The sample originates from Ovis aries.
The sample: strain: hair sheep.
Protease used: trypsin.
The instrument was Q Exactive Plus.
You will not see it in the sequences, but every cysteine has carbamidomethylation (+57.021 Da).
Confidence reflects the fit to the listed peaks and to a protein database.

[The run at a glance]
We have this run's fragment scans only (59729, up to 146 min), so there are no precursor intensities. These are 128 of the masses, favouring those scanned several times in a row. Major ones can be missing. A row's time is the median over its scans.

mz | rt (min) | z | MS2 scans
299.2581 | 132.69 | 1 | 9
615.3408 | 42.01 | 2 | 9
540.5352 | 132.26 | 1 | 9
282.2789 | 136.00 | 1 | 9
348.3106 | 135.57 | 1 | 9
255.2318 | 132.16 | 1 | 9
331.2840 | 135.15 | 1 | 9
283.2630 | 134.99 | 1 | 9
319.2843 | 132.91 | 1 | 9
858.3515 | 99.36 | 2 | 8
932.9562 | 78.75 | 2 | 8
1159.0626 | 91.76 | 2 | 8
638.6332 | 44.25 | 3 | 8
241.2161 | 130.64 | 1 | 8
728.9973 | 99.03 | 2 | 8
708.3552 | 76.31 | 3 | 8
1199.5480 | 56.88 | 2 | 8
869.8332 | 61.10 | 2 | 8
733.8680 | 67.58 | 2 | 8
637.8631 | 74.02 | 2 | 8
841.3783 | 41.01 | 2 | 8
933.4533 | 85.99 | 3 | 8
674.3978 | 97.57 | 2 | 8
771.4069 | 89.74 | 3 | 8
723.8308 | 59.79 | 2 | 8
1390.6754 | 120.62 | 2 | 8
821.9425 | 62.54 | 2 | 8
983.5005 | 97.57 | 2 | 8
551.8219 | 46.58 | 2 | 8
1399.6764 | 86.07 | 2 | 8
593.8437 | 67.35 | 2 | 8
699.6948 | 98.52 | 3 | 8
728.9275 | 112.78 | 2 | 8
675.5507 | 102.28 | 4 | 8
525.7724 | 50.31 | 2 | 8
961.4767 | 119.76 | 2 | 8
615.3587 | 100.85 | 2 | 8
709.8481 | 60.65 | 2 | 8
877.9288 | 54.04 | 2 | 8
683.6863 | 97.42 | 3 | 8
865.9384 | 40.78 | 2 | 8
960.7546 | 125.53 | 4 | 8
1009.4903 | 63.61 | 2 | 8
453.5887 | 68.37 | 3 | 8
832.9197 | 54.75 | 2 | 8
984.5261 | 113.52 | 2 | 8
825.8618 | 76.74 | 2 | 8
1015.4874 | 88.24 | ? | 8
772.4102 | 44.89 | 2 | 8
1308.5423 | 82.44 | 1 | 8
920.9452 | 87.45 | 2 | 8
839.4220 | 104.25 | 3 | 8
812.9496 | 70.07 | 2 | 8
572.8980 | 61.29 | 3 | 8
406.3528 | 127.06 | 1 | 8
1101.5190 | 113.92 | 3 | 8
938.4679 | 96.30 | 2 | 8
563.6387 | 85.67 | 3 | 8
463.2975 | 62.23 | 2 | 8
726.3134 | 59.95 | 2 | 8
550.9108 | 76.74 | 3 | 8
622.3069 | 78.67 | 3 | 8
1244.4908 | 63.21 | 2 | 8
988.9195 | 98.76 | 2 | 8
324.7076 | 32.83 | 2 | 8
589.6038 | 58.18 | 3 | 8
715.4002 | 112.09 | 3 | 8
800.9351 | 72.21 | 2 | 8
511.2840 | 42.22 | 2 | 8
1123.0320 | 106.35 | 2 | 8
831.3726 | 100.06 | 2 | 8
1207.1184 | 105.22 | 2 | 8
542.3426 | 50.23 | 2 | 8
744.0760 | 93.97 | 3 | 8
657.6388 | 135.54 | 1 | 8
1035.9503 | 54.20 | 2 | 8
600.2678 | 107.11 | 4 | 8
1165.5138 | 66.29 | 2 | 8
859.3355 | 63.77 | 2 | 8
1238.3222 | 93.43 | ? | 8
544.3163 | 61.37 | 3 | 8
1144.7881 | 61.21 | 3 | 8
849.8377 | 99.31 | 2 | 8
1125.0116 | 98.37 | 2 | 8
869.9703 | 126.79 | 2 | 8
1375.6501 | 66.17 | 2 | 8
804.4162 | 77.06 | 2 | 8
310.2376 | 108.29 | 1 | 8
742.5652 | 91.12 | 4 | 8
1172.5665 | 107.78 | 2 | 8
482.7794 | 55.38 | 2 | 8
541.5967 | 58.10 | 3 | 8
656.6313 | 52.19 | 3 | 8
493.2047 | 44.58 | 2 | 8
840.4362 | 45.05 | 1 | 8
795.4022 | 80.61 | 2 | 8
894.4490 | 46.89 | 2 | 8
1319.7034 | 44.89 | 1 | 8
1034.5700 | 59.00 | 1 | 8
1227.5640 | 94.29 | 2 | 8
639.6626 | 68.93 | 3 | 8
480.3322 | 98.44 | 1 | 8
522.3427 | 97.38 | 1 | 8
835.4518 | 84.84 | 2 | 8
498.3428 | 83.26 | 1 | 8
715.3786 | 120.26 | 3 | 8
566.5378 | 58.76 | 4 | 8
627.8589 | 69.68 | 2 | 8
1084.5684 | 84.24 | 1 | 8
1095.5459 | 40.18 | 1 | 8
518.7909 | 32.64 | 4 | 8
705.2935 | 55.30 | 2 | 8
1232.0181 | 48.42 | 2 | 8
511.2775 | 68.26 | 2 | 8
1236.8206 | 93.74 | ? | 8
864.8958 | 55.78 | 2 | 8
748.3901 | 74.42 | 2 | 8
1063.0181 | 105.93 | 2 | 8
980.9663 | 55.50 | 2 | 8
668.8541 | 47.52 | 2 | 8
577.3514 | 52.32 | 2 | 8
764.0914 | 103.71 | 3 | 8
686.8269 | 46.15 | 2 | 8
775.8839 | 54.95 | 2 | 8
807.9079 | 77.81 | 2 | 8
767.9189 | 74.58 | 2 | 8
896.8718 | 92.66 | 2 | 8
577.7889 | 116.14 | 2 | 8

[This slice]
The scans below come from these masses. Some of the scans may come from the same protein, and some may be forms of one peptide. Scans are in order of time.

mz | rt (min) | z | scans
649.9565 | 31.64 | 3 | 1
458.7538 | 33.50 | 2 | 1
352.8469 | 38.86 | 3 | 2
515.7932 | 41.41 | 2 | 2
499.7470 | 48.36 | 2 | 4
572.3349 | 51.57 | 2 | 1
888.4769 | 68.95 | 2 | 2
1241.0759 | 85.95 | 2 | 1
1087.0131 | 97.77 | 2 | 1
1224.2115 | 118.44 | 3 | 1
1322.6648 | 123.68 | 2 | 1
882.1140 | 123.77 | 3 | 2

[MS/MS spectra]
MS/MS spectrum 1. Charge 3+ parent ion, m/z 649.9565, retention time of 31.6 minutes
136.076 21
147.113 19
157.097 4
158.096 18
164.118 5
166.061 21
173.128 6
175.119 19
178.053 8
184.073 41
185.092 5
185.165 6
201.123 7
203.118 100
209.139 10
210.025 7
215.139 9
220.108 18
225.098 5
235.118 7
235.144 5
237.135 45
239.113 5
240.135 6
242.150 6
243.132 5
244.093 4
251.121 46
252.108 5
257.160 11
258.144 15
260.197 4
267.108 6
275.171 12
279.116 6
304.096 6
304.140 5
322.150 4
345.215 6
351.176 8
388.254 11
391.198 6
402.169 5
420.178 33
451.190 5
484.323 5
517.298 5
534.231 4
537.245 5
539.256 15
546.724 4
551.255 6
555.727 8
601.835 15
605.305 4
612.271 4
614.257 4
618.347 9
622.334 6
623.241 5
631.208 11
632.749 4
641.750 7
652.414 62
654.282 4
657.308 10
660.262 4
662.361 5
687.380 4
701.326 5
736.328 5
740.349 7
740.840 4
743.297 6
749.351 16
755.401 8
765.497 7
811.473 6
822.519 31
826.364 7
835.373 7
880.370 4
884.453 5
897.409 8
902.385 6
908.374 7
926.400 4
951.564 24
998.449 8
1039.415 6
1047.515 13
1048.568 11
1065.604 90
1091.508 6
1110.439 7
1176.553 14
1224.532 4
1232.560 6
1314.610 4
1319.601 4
Peak identities:
ion	m/z
y1 +K	147.113
y2 +Q	275.171
y3 +L	388.254
y4 +E	517.298
y5 +T	618.347
y6 +H	755.401
y7 +E	884.453
y8 +Y	1047.515
y9 +E	1176.553
y10++ +H	657.308
y12++ +PS	749.351
y14++ +GD	835.373
b2 +FM	279.116
y2-H2O	257.160
y2-NH3	258.144
y12-H2O++	740.349
y12-NH3++	740.840
y14-H2O++	826.364
a2	251.121
internal MGD	304.096
internal PSH-H2O	304.140
internal PSH	322.150
internal PSHE	451.190
internal PSHEY	614.257
internal PSHEYE	743.297
immonium Y	136.076
Sequences that fit: {"FMGDPSHEYEHTELQK": "99%"}
Protein: Radial spoke head component 9 (RSPH9, A0AC11CY34)

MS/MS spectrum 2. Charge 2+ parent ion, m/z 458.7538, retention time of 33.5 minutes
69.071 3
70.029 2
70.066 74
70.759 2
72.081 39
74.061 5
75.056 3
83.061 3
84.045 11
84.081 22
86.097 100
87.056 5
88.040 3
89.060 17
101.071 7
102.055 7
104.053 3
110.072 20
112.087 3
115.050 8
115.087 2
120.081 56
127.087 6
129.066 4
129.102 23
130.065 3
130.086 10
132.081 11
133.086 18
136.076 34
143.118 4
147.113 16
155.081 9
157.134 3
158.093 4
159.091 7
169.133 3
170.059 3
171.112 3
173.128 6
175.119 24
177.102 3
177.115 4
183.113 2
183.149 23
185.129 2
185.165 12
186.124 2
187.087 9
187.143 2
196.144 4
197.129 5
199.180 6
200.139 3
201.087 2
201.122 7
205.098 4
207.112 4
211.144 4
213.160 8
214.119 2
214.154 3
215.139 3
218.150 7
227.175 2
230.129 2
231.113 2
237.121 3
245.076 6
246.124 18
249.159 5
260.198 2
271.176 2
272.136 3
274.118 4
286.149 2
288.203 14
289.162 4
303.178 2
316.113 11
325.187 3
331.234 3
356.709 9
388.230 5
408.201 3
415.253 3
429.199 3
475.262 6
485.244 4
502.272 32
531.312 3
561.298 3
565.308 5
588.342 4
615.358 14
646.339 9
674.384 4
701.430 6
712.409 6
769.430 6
Peak identities:
ion	m/z
y1 +R	175.119
y2 +N	289.162
y3 +V	388.230
y4 +N	502.272
y5 +I	615.358
y6 +P	712.409
y6++	356.709
y7 +G	769.430
b2 +FG	205.098
y1-NH3	158.093
y2-NH3	272.136
y4-NH3	485.244
b2-H2O	187.087
a2	177.102
internal GP-CO	127.087
internal GP	155.081
internal PI-CO	183.149
internal NV-CO	186.124
internal PI	211.144
internal NV	214.119
internal PIN	325.187
immonium P	70.066
immonium V	72.081
immonium L/I	86.097
immonium N	87.056
immonium R-NH3	112.087
immonium F	120.081
Sequences that fit: {"FGPINVNR": "99%"}
Protein: Radial spoke head component 9 (RSPH9, A0AC11CY34)

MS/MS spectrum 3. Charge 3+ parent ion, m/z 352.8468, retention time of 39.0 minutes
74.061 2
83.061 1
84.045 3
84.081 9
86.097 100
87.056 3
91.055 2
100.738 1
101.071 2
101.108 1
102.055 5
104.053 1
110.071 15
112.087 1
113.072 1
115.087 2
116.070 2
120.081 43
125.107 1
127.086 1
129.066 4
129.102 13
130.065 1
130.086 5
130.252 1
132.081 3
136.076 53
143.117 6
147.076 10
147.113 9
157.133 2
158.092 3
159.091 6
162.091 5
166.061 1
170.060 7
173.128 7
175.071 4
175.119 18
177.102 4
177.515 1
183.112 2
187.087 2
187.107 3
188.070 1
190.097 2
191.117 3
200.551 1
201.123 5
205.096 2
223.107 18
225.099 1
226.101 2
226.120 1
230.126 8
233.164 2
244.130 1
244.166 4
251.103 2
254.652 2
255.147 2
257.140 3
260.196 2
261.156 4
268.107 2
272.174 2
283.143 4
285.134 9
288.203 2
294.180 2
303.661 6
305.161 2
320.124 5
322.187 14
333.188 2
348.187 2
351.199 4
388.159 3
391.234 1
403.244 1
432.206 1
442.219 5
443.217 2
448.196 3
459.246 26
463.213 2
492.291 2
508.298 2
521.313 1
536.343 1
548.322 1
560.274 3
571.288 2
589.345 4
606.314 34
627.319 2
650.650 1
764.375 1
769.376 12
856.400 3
Peak identities:
ion	m/z
y1 +R	175.119
y2 +F	322.187
y3 +H	459.246
y3++	230.126
y4 +F	606.314
y4++	303.661
y5 +Y	769.376
b2 +LS	201.123
y1-NH3	158.092
y2-NH3	305.161
y3-NH3	442.219
b2-H2O	183.112
a2	173.128
internal SS-CO	147.076
internal SS	175.071
internal SY-CO	223.107
internal SY	251.103
internal FH-CO	257.140
internal FH	285.134
internal FHF	432.206
internal YFH	448.196
immonium L/I	86.097
immonium H	110.071
immonium R-NH3	112.087
immonium F	120.081
immonium Y	136.076
Sequences that fit: {"LSSYFHFR": "99%"}
Protein: Radial spoke head component 9 (RSPH9, A0AC11CY34)

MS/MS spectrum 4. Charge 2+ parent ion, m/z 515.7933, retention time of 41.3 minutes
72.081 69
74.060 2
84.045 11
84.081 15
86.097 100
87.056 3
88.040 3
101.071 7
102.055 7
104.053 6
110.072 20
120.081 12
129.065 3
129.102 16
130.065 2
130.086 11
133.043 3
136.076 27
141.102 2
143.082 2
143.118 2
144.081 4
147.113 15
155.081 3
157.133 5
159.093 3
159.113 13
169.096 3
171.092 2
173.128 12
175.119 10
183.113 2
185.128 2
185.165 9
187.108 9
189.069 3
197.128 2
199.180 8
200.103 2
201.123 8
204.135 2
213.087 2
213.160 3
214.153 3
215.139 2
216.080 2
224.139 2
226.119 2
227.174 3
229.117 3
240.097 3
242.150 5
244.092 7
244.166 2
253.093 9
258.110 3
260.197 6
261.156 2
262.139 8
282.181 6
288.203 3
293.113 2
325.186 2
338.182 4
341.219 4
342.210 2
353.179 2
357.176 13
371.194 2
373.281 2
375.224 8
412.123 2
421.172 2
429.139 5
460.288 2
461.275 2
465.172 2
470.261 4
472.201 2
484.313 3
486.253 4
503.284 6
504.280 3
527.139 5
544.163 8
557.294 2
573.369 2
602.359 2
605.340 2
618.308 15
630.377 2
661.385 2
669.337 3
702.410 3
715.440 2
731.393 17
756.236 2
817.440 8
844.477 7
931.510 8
Peak identities:
ion	m/z
y1 +K	147.113
y2 +D	262.139
y3 +I	375.224
y4 +Q	503.284
y5 +D	618.308
y6 +I	731.393
y7 +I	844.477
y8 +S	931.510
b2 +VS	187.108
y1-H2O	129.102
y1-NH3	130.086
y4-NH3	486.253
b2-H2O	169.096
b3-H2O	282.181
a2	159.113
internal SI-CO	173.128
internal SI-H2O	183.113
internal II-CO	199.180
internal SI	201.123
internal QI-CO	214.153
internal II	227.174
internal ID	229.117
internal QI	242.150
internal DQ	244.092
internal IDQ	357.176
internal IIDQ	470.261
internal DQID	472.201
immonium V	72.081
immonium Q-NH3	84.045
immonium K-NH3	84.081
immonium L/I	86.097
immonium D	88.040
immonium Q	101.071
Sequences that fit: {"VSIIDQIDK": "99%"}
Protein: Radial spoke head component 9 (RSPH9, A0AC11CY34)

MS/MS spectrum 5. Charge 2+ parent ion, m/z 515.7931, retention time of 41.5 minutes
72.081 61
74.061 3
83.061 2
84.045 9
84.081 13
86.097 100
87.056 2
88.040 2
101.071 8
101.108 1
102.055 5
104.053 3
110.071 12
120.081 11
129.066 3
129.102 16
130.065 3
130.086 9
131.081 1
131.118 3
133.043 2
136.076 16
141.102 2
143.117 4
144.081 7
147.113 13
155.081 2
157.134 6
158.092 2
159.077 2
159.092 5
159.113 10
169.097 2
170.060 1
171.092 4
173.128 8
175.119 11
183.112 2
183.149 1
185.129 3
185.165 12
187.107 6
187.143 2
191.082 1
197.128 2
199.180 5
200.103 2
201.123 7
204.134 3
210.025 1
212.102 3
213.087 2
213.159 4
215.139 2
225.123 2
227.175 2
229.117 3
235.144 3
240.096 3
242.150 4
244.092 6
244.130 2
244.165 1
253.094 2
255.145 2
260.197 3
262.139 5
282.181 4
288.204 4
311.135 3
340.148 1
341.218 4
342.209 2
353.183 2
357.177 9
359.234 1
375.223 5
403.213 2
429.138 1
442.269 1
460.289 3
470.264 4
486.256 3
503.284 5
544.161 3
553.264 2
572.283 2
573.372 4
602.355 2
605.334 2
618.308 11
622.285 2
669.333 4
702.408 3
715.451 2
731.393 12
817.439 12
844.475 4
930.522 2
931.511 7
Same precursor as scan 4 and at about the same time. The peaks in common include scan 4's y1, y2, y3, y4, y5, y6, y7 and y8.
Peak identities:
ion	m/z
y1 +K	147.113
y2 +D	262.139
y3 +I	375.223
y4 +Q	503.284
y5 +D	618.308
y6 +I	731.393
y7 +I	844.475
y8 +S	931.511
b2 +VS	187.107
y1-H2O	129.102
y1-NH3	130.086
y2-H2O	244.130
y4-NH3	486.256
b2-H2O	169.097
b3-H2O	282.181
a2	159.113
internal SI-CO	173.128
internal SI-H2O	183.112
internal II-CO	199.180
internal SI	201.123
internal II	227.175
internal ID	229.117
internal QI	242.150
internal DQ	244.092
internal IDQ	357.177
internal IIDQ	470.264
immonium V	72.081
immonium Q-NH3	84.045
immonium K-NH3	84.081
immonium L/I	86.097
immonium D	88.040
immonium Q	101.071
immonium K	101.108
Sequences that fit: {"VSIIDQIDK": "99%"}
Protein: Radial spoke head component 9 (RSPH9, A0AC11CY34)

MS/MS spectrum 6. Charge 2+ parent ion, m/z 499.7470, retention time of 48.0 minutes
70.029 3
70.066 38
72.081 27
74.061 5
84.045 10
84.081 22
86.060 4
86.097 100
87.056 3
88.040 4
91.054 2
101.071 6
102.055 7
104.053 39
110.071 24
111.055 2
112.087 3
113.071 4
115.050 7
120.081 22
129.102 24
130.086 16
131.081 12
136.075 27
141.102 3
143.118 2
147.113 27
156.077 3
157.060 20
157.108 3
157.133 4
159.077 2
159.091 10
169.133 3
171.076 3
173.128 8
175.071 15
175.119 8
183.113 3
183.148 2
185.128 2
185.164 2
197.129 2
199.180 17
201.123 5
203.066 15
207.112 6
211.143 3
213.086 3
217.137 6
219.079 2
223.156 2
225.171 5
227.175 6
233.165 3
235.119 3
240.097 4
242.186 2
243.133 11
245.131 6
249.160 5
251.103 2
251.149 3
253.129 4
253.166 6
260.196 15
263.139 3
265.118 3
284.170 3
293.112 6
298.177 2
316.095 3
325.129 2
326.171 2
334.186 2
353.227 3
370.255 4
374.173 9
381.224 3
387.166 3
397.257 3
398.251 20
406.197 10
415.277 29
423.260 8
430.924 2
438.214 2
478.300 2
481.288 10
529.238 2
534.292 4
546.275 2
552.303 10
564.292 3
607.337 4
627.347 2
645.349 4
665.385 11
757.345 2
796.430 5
Peak identities:
ion	m/z
y1 +K	147.113
y2 +L	260.196
y3 +Y	423.260
y4 +E	552.303
y5 +L	665.385
y6 +M	796.430
b2 +SD	203.066
y1-H2O	129.102
y1-NH3	130.086
y2-H2O	242.186
y4-H2O	534.292
b3-H2O	316.095
a2	175.071
internal MLE	374.173
internal LEY	406.197
immonium E-H2O	84.045
immonium K-NH3	84.081
immonium L/I	86.097
immonium D	88.040
immonium E	102.055
immonium M	104.053
immonium Y	136.075
Sequences that fit: {"SDMLEYLK": "99%"}
Protein: Glutathione peroxidase 6 (GPX6, A0AC11DMH4)

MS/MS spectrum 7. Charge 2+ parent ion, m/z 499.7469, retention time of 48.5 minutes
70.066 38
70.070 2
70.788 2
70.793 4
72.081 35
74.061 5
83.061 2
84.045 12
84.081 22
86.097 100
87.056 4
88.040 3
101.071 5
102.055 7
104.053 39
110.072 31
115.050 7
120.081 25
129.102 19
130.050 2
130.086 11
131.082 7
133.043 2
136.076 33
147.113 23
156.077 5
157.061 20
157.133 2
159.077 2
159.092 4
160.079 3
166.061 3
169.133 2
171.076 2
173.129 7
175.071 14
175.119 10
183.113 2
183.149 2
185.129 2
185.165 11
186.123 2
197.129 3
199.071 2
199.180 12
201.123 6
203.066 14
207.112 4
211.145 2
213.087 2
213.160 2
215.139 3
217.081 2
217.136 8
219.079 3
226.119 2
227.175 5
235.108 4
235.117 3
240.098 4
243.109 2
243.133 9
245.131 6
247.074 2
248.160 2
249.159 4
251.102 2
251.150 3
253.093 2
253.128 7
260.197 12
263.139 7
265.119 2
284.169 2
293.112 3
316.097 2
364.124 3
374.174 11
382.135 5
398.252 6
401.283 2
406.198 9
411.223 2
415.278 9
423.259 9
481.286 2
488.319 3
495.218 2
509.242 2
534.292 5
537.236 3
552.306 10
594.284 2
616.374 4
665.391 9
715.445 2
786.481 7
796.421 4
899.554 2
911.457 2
The same precursor as scan 6 and at about the same time. Shared peaks include that scan's b2, y1, y2, y3, y4, y5 and y6.
Peak identities:
ion	m/z
y1 +K	147.113
y2 +L	260.197
y3 +Y	423.259
y4 +E	552.306
y5 +L	665.391
y6 +M	796.421
y7 +D	911.457
b2 +SD	203.066
y1-H2O	129.102
y1-NH3	130.086
y4-H2O	534.292
b3-H2O	316.097
a2	175.071
internal MLE	374.174
internal LEY	406.198
internal MLEY	537.236
immonium E-H2O	84.045
immonium K-NH3	84.081
immonium L/I	86.097
immonium D	88.040
immonium E	102.055
immonium M	104.053
immonium Y	136.076
Sequences that fit: {"SDMLEYLK": "99%"}
Protein: Glutathione peroxidase 6 (GPX6, A0AC11DMH4)

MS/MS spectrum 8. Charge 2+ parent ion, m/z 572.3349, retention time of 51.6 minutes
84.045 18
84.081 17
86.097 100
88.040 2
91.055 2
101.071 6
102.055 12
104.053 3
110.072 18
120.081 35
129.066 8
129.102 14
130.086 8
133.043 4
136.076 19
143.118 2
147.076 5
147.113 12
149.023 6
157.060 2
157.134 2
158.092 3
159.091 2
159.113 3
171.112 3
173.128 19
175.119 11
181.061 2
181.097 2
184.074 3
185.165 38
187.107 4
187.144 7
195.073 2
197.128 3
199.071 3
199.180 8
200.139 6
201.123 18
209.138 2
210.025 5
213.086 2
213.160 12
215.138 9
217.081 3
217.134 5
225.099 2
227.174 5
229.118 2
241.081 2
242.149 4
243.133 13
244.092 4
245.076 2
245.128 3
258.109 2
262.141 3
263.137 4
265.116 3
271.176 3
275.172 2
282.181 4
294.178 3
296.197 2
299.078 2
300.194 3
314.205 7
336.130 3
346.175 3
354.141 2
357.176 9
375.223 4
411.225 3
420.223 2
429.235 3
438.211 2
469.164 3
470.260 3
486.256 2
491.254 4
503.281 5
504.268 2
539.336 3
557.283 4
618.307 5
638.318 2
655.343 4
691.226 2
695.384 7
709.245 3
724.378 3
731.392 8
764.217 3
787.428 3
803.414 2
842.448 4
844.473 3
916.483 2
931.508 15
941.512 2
Compared with scan 4, the neutral mass is about 113.08 Da heavier. Shared peaks include scan 4's y1, y2, y3, y4, y5, y6, y7 and y8. Moved by the same mass: scan 4's b2 to 300.194 (b3 here).
Peak identities:
ion	m/z
y1 +K	147.113
y2 +D	262.141
y3 +I	375.223
y4 +Q	503.281
y5 +D	618.307
y6 +I	731.392
y7 +I	844.473
y8 +S	931.508
b2 +LV	213.160
b3 +S	300.194
y1-H2O	129.102
y1-NH3	130.086
y4-NH3	486.256
b3-H2O	282.181
a2	185.165
internal SII-H2O	296.197
internal SII	314.205
internal IDQ	357.176
internal SIID	429.235
internal IIDQ	470.260
immonium Q-NH3	84.045
immonium K-NH3	84.081
immonium L/I	86.097
immonium D	88.040
immonium Q	101.071
Sequences that fit: {"LVSIIDQIDK": "99%"}
Protein: Radial spoke head component 9 (RSPH9, A0AC11CY34)

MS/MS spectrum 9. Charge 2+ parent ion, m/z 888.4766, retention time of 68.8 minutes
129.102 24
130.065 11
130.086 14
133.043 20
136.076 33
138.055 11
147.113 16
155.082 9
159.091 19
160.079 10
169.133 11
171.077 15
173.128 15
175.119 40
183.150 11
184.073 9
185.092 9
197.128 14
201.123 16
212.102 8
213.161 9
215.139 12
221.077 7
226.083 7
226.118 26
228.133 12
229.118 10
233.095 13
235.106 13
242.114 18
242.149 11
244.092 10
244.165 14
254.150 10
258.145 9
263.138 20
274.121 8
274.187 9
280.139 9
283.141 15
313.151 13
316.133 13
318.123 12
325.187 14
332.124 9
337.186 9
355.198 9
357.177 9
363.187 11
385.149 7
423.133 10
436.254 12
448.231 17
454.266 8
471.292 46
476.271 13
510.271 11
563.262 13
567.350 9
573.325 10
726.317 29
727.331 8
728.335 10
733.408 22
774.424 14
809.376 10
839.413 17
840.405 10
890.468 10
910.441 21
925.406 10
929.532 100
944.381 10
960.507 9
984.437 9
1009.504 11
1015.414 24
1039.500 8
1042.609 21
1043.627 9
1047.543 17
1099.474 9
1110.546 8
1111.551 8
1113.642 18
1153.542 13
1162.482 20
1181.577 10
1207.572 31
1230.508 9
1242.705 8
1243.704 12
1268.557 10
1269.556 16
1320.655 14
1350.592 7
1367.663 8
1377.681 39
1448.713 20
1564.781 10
Peak identities:
ion	m/z
y1 +K	147.113
y3 +TD	363.187
y4 +L	476.271
y7 +GTV	733.408
y9 +PV	929.532
y10 +L	1042.609
y11 +A	1113.642
b2 +MT	233.095
y1-H2O	129.102
y1-NH3	130.086
b3-H2O	316.133
Sequences that fit: {"MTTSLEALPVGTVLTDK": "99%"}
Protein: VRK serine/threonine kinase 3 (VRK3, A0AC11EVK9)

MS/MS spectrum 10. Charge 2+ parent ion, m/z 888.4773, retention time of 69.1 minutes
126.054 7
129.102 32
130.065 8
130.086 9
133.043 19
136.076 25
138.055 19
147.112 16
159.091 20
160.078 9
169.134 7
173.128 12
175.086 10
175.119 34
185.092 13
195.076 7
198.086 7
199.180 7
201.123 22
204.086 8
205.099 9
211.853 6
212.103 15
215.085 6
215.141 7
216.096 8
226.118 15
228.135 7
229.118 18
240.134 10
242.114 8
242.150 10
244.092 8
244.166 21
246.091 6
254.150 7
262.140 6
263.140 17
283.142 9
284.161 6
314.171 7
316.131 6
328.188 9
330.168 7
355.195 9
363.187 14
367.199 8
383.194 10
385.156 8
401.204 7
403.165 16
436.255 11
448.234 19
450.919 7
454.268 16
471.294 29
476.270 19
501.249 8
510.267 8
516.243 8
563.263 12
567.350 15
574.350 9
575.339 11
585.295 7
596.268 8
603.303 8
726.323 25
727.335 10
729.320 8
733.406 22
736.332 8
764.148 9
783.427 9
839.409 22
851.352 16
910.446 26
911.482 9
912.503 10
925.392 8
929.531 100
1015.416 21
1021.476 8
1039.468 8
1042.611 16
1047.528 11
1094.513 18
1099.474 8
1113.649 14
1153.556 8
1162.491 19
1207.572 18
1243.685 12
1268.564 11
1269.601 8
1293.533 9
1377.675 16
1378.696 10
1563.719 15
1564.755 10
Same precursor as scan 9 and at about the same time. The peaks in common include that scan's y1, y3, y4, y7, y9, y10 and y11.
Peak identities:
ion	m/z
y1 +K	147.112
y2 +D	262.140
y3 +T	363.187
y4 +L	476.270
y5 +V	575.339
y7 +GT	733.406
y9 +PV	929.531
y10 +L	1042.611
y11 +A	1113.649
y1-H2O	129.102
y1-NH3	130.086
y9-NH3	912.503
b2-H2O	215.085
b3-H2O	316.131
b4-H2O	403.165
b5-H2O	516.243
a2	205.099
internal PVG	254.150
internal LEA	314.171
internal PVGT	355.195
internal SLEA	401.204
internal PVGTV	454.268
internal PVGTVL	567.350
Sequences that fit: {"MTTSLEALPVGTVLTDK": "99%"}
Protein: VRK serine/threonine kinase 3 (VRK3, A0AC11EVK9)

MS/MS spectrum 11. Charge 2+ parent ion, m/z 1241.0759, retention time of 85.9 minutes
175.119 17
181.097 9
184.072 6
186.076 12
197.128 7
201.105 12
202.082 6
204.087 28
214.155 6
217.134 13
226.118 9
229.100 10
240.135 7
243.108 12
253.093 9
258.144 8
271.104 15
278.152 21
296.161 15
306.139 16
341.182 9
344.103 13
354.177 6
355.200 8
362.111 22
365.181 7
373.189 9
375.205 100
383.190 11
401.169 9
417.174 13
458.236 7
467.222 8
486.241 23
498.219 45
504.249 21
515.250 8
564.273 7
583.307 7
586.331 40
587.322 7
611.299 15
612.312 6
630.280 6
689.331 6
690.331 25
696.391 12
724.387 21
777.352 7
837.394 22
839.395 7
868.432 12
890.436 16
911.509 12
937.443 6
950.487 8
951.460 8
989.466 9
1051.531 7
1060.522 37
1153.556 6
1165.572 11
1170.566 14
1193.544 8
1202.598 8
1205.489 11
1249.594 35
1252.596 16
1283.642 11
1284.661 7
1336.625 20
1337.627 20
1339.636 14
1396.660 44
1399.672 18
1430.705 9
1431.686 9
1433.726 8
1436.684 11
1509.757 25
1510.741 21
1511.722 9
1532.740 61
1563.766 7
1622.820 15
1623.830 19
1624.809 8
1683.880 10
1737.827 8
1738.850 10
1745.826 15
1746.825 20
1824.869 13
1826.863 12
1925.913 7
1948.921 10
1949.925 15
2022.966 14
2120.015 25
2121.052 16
Peak identities:
ion	m/z
y2 +MK	278.152
y3 +P	375.205
y4 +E	504.249
y5 +W	690.331
y6 +F	837.394
y7 +L	950.487
y9 +SQ	1165.572
y10 +S	1252.596
y11 +S	1339.636
y12 +G	1396.660
y13 +L	1509.757
y14 +L	1622.820
y15 +D	1737.827
y16 +S	1824.869
y17 +T	1925.913
y18 +P	2022.966
y19 +P	2120.015
y19++	1060.522
b2 +NS	202.082
b3 +C	362.111
y4-H2O	486.241
y19-H2O++	1051.531
b2-H2O	184.072
b3-H2O	344.103
internal LGS-H2O	240.135
internal LGS	258.144
internal PPT	296.161
internal PPTS	383.190
internal PTSD	401.169
internal PPTSD	498.219
internal PPTSDL	611.299
y14 isotope	1623.830
Sequences that fit: {"NSCPPTSDLLGSSSQLFWEPMK": "99%"}
Protein: Glutathione peroxidase 6 (GPX6, A0AC11DMH4)

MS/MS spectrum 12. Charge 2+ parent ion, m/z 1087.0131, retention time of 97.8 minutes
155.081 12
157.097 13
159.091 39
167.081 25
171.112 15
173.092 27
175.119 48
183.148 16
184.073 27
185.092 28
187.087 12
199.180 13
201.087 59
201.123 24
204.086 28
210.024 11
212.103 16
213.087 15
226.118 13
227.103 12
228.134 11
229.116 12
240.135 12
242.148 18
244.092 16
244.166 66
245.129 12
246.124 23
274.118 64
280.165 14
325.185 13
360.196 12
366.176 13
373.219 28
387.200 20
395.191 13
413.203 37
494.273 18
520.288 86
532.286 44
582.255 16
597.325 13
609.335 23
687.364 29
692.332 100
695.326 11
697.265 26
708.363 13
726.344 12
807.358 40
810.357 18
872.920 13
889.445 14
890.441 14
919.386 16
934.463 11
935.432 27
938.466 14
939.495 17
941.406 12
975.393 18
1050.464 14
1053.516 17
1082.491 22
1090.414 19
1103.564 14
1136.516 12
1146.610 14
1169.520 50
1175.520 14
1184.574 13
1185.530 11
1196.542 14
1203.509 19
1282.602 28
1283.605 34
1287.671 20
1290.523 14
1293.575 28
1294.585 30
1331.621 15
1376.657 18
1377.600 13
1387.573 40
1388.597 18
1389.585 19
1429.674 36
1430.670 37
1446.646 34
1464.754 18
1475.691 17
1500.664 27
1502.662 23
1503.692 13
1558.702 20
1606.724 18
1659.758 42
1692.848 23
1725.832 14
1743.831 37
Peak identities:
ion	m/z
y2 +PK	244.166
y5 +HDI	609.335
y9	1053.516
y10 +M	1184.574
y11 +F	1331.621
y12 +D	1446.646
y15 +PSL	1743.831
b2 +AE	201.087
y15-H2O	1725.832
b7-H2O	708.363
a2	173.092
Sequences that fit: {"AELDPSLDFMDSLEHDIPK selected as M+1": "75%", "other": "25%"}
Protein: Radial spoke head component 9 (RSPH9, A0AC11CY34), if the peptide is right

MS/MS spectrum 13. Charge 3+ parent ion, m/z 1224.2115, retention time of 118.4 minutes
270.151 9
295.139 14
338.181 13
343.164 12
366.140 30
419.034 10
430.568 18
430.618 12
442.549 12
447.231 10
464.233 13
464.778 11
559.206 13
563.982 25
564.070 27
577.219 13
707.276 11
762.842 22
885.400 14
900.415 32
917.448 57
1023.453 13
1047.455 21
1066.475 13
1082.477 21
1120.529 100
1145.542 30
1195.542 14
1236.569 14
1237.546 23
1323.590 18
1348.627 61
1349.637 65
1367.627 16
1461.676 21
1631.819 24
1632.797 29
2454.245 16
Peak identities: none
Sequences that fit: no peptide assigned

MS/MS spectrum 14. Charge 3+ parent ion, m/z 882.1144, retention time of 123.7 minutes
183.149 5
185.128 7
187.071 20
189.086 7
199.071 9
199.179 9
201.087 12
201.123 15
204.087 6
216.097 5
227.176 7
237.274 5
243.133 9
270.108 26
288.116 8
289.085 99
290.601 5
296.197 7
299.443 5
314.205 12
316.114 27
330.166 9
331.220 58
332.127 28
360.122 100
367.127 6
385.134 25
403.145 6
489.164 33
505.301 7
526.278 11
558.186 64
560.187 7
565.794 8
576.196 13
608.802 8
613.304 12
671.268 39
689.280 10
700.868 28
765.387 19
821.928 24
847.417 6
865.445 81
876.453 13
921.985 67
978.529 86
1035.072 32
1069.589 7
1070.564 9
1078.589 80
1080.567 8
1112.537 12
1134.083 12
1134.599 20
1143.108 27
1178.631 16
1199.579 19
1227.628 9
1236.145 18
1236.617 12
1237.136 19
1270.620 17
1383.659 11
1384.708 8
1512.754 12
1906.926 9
Peak identities:
ion	m/z
y2 +RR	331.220
y12++	608.802
y14++ +LA	700.868
y15++ +E	765.387
y16++ +L	821.928
y17++ +S	865.445
y18++ +L	921.985
y19++ +L	978.529
y20++ +L	1035.072
y21++ +S	1078.589
y22++ +E	1143.108
y23++ +A	1178.631
y24++ +D	1236.145
b2 +[+42.0106]-MD	289.085
b3 +A	360.122
b4 +E	489.164
b5 +S	576.196
b6 +L	689.280
y4-NH3	526.278
y5-NH3	613.304
y11-NH3	1112.537
y12-NH3	1199.579
y13-NH3	1270.620
y21-H2O++	1069.589
y22-NH3++	1134.599
y24-NH3++	1227.628
b5-H2O	558.186
b6-H2O	671.268
a3	332.127
internal LA	185.128
internal DA	187.071
internal LL-CO	199.179
internal AE	201.087
internal SL	201.123
internal ASG	216.097
internal LL	227.176
internal LE	243.133
internal SLL-H2O	296.197
internal SLL	314.205
internal DAE	316.114
internal ESL	330.166
internal DAES	403.145
Sequences that fit: {"[+42.0106]-MDAESLLLSLELASGSGQGLSPDRR": "99%"}
Protein: Radial spoke head component 9 (RSPH9, A0AC11CY34)

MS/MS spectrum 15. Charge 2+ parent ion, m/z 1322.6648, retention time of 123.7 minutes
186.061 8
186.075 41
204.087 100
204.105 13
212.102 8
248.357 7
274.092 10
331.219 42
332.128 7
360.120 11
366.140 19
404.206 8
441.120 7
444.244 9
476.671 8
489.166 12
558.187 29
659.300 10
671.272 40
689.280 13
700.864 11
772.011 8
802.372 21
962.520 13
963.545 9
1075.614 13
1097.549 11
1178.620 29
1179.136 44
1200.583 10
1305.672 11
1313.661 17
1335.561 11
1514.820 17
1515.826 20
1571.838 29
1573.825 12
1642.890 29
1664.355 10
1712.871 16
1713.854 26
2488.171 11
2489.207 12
The same neutral mass as scan 14, at another charge and at about the same time. The peaks in common include scan 14's b3, b4, b6, y2, y14++ and y23++.
Peak identities:
ion	m/z
y2 +RR	331.219
y14++	700.864
y23++	1178.620
b3 +[+42.0106]-MDA	360.120
b4 +E	489.166
b6 +SL	689.280
b7 +L	802.372
y17-NH3	1712.871
b5-H2O	558.187
b6-H2O	671.272
b10-H2O	1097.549
a3	332.128
parent-H2O++	1313.661
Sequences that fit: {"[+42.0106]-MDAESLLLSLELASGSGQGLSPDRR": "90%"}
Protein: Radial spoke head component 9 (RSPH9, A0AC11CY34)

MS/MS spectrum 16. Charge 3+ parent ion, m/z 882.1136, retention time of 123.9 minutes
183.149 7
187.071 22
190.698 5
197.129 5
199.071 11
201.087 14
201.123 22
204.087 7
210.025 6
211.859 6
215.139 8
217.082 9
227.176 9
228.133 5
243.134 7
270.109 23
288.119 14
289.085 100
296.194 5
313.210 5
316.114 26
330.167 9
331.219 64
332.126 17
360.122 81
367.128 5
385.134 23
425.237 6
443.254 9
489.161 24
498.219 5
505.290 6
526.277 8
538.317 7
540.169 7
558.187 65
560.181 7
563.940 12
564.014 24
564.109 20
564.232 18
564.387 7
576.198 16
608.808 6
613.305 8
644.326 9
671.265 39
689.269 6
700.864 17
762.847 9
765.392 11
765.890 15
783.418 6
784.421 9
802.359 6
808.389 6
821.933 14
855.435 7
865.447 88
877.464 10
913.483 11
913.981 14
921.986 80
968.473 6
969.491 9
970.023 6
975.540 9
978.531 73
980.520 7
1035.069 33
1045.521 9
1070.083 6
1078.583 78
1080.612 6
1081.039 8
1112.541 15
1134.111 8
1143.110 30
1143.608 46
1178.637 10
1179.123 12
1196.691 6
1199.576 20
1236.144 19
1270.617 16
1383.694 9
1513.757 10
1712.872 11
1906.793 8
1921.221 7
Same precursor as scan 14 and at about the same time. Shared peaks include scan 14's y17++, y18++, y19++, y20++, y21++, y22++, y23++ and y24++.
Peak identities:
ion	m/z
y2 +RR	331.219
y12++	608.808
y13++ +A	644.326
y14++ +L	700.864
y15++ +E	765.392
y16++ +L	821.933
y17++ +S	865.447
y18++ +L	921.986
y19++ +L	978.531
y20++ +L	1035.069
y21++ +S	1078.583
y22++ +E	1143.110
y23++ +A	1178.637
y24++ +D	1236.144
b2 +[+42.0106]-MD	289.085
b3 +A	360.122
b4 +E	489.161
b5 +S	576.198
b7 +LL	802.359
y2-H2O	313.210
y4-NH3	526.277
y5-NH3	613.305
y7-NH3	783.418
y11-NH3	1112.541
y12-NH3	1199.576
y13-NH3	1270.617
y14-NH3	1383.694
y17-NH3	1712.872
y18-NH3++	913.483
y19-NH3++	970.023
y21-NH3++	1070.083
y22-H2O++	1134.111
b5-H2O	558.187
b6-H2O	671.265
a3	332.126
internal DA	187.071
internal ES-H2O	199.071
internal AE	201.087
internal SL	201.123
internal LE-CO	215.139
internal ES	217.082
internal LL	227.176
internal LE	243.134
internal AES-H2O	270.109
internal AES	288.119
internal DAE	316.114
internal ESL	330.167
internal ESLL	443.254
y15++ isotope	765.890
y18-NH3++ isotope	913.981
y22++ isotope	1143.608
Sequences that fit: {"[+42.0106]-MDAESLLLSLELASGSGQGLSPDRR": "99%"}
Protein: Radial spoke head component 9 (RSPH9, A0AC11CY34)

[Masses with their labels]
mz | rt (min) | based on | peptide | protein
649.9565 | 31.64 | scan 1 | FMGDPSHEYEHTELQK | RSPH9
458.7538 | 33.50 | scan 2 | FGPINVNR | RSPH9
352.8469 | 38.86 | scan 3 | LSSYFHFR | RSPH9
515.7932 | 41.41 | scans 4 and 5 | VSIIDQIDK | RSPH9
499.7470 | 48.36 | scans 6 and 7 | SDMLEYLK | GPX6
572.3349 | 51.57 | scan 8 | LVSIIDQIDK | RSPH9
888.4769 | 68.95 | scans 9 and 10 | MTTSLEALPVGTVLTDK | VRK3
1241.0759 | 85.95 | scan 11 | NSCPPTSDLLGSSSQLFWEPMK | GPX6
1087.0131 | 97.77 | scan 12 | AELDPSLDFMDSLEHDIPK selected as M+1 (uncertain) | RSPH9, if the peptide is right
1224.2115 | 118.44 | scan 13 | not assigned | -
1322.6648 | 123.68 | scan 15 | [+42.0106]-MDAESLLLSLELASGSGQGLSPDRR | RSPH9
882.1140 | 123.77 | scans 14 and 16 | [+42.0106]-MDAESLLLSLELASGSGQGLSPDRR | RSPH9

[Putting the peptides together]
- Scans 1, 2, 3, 4, 5, 8, 14, 15 and 16: 6 peptides of Radial spoke head component 9 (RSPH9, A0AC11CY34). These scans cover residues 1-25, 103-118, 140-149, 164-171 and 184-191 of its 294 residues. Scan 12 may belong here too.
- Scans 6, 7 and 11: 2 peptides of Glutathione peroxidase 6 (GPX6, A0AC11DMH4). These scans cover residues 153-174 and 208-215 of its 220 residues.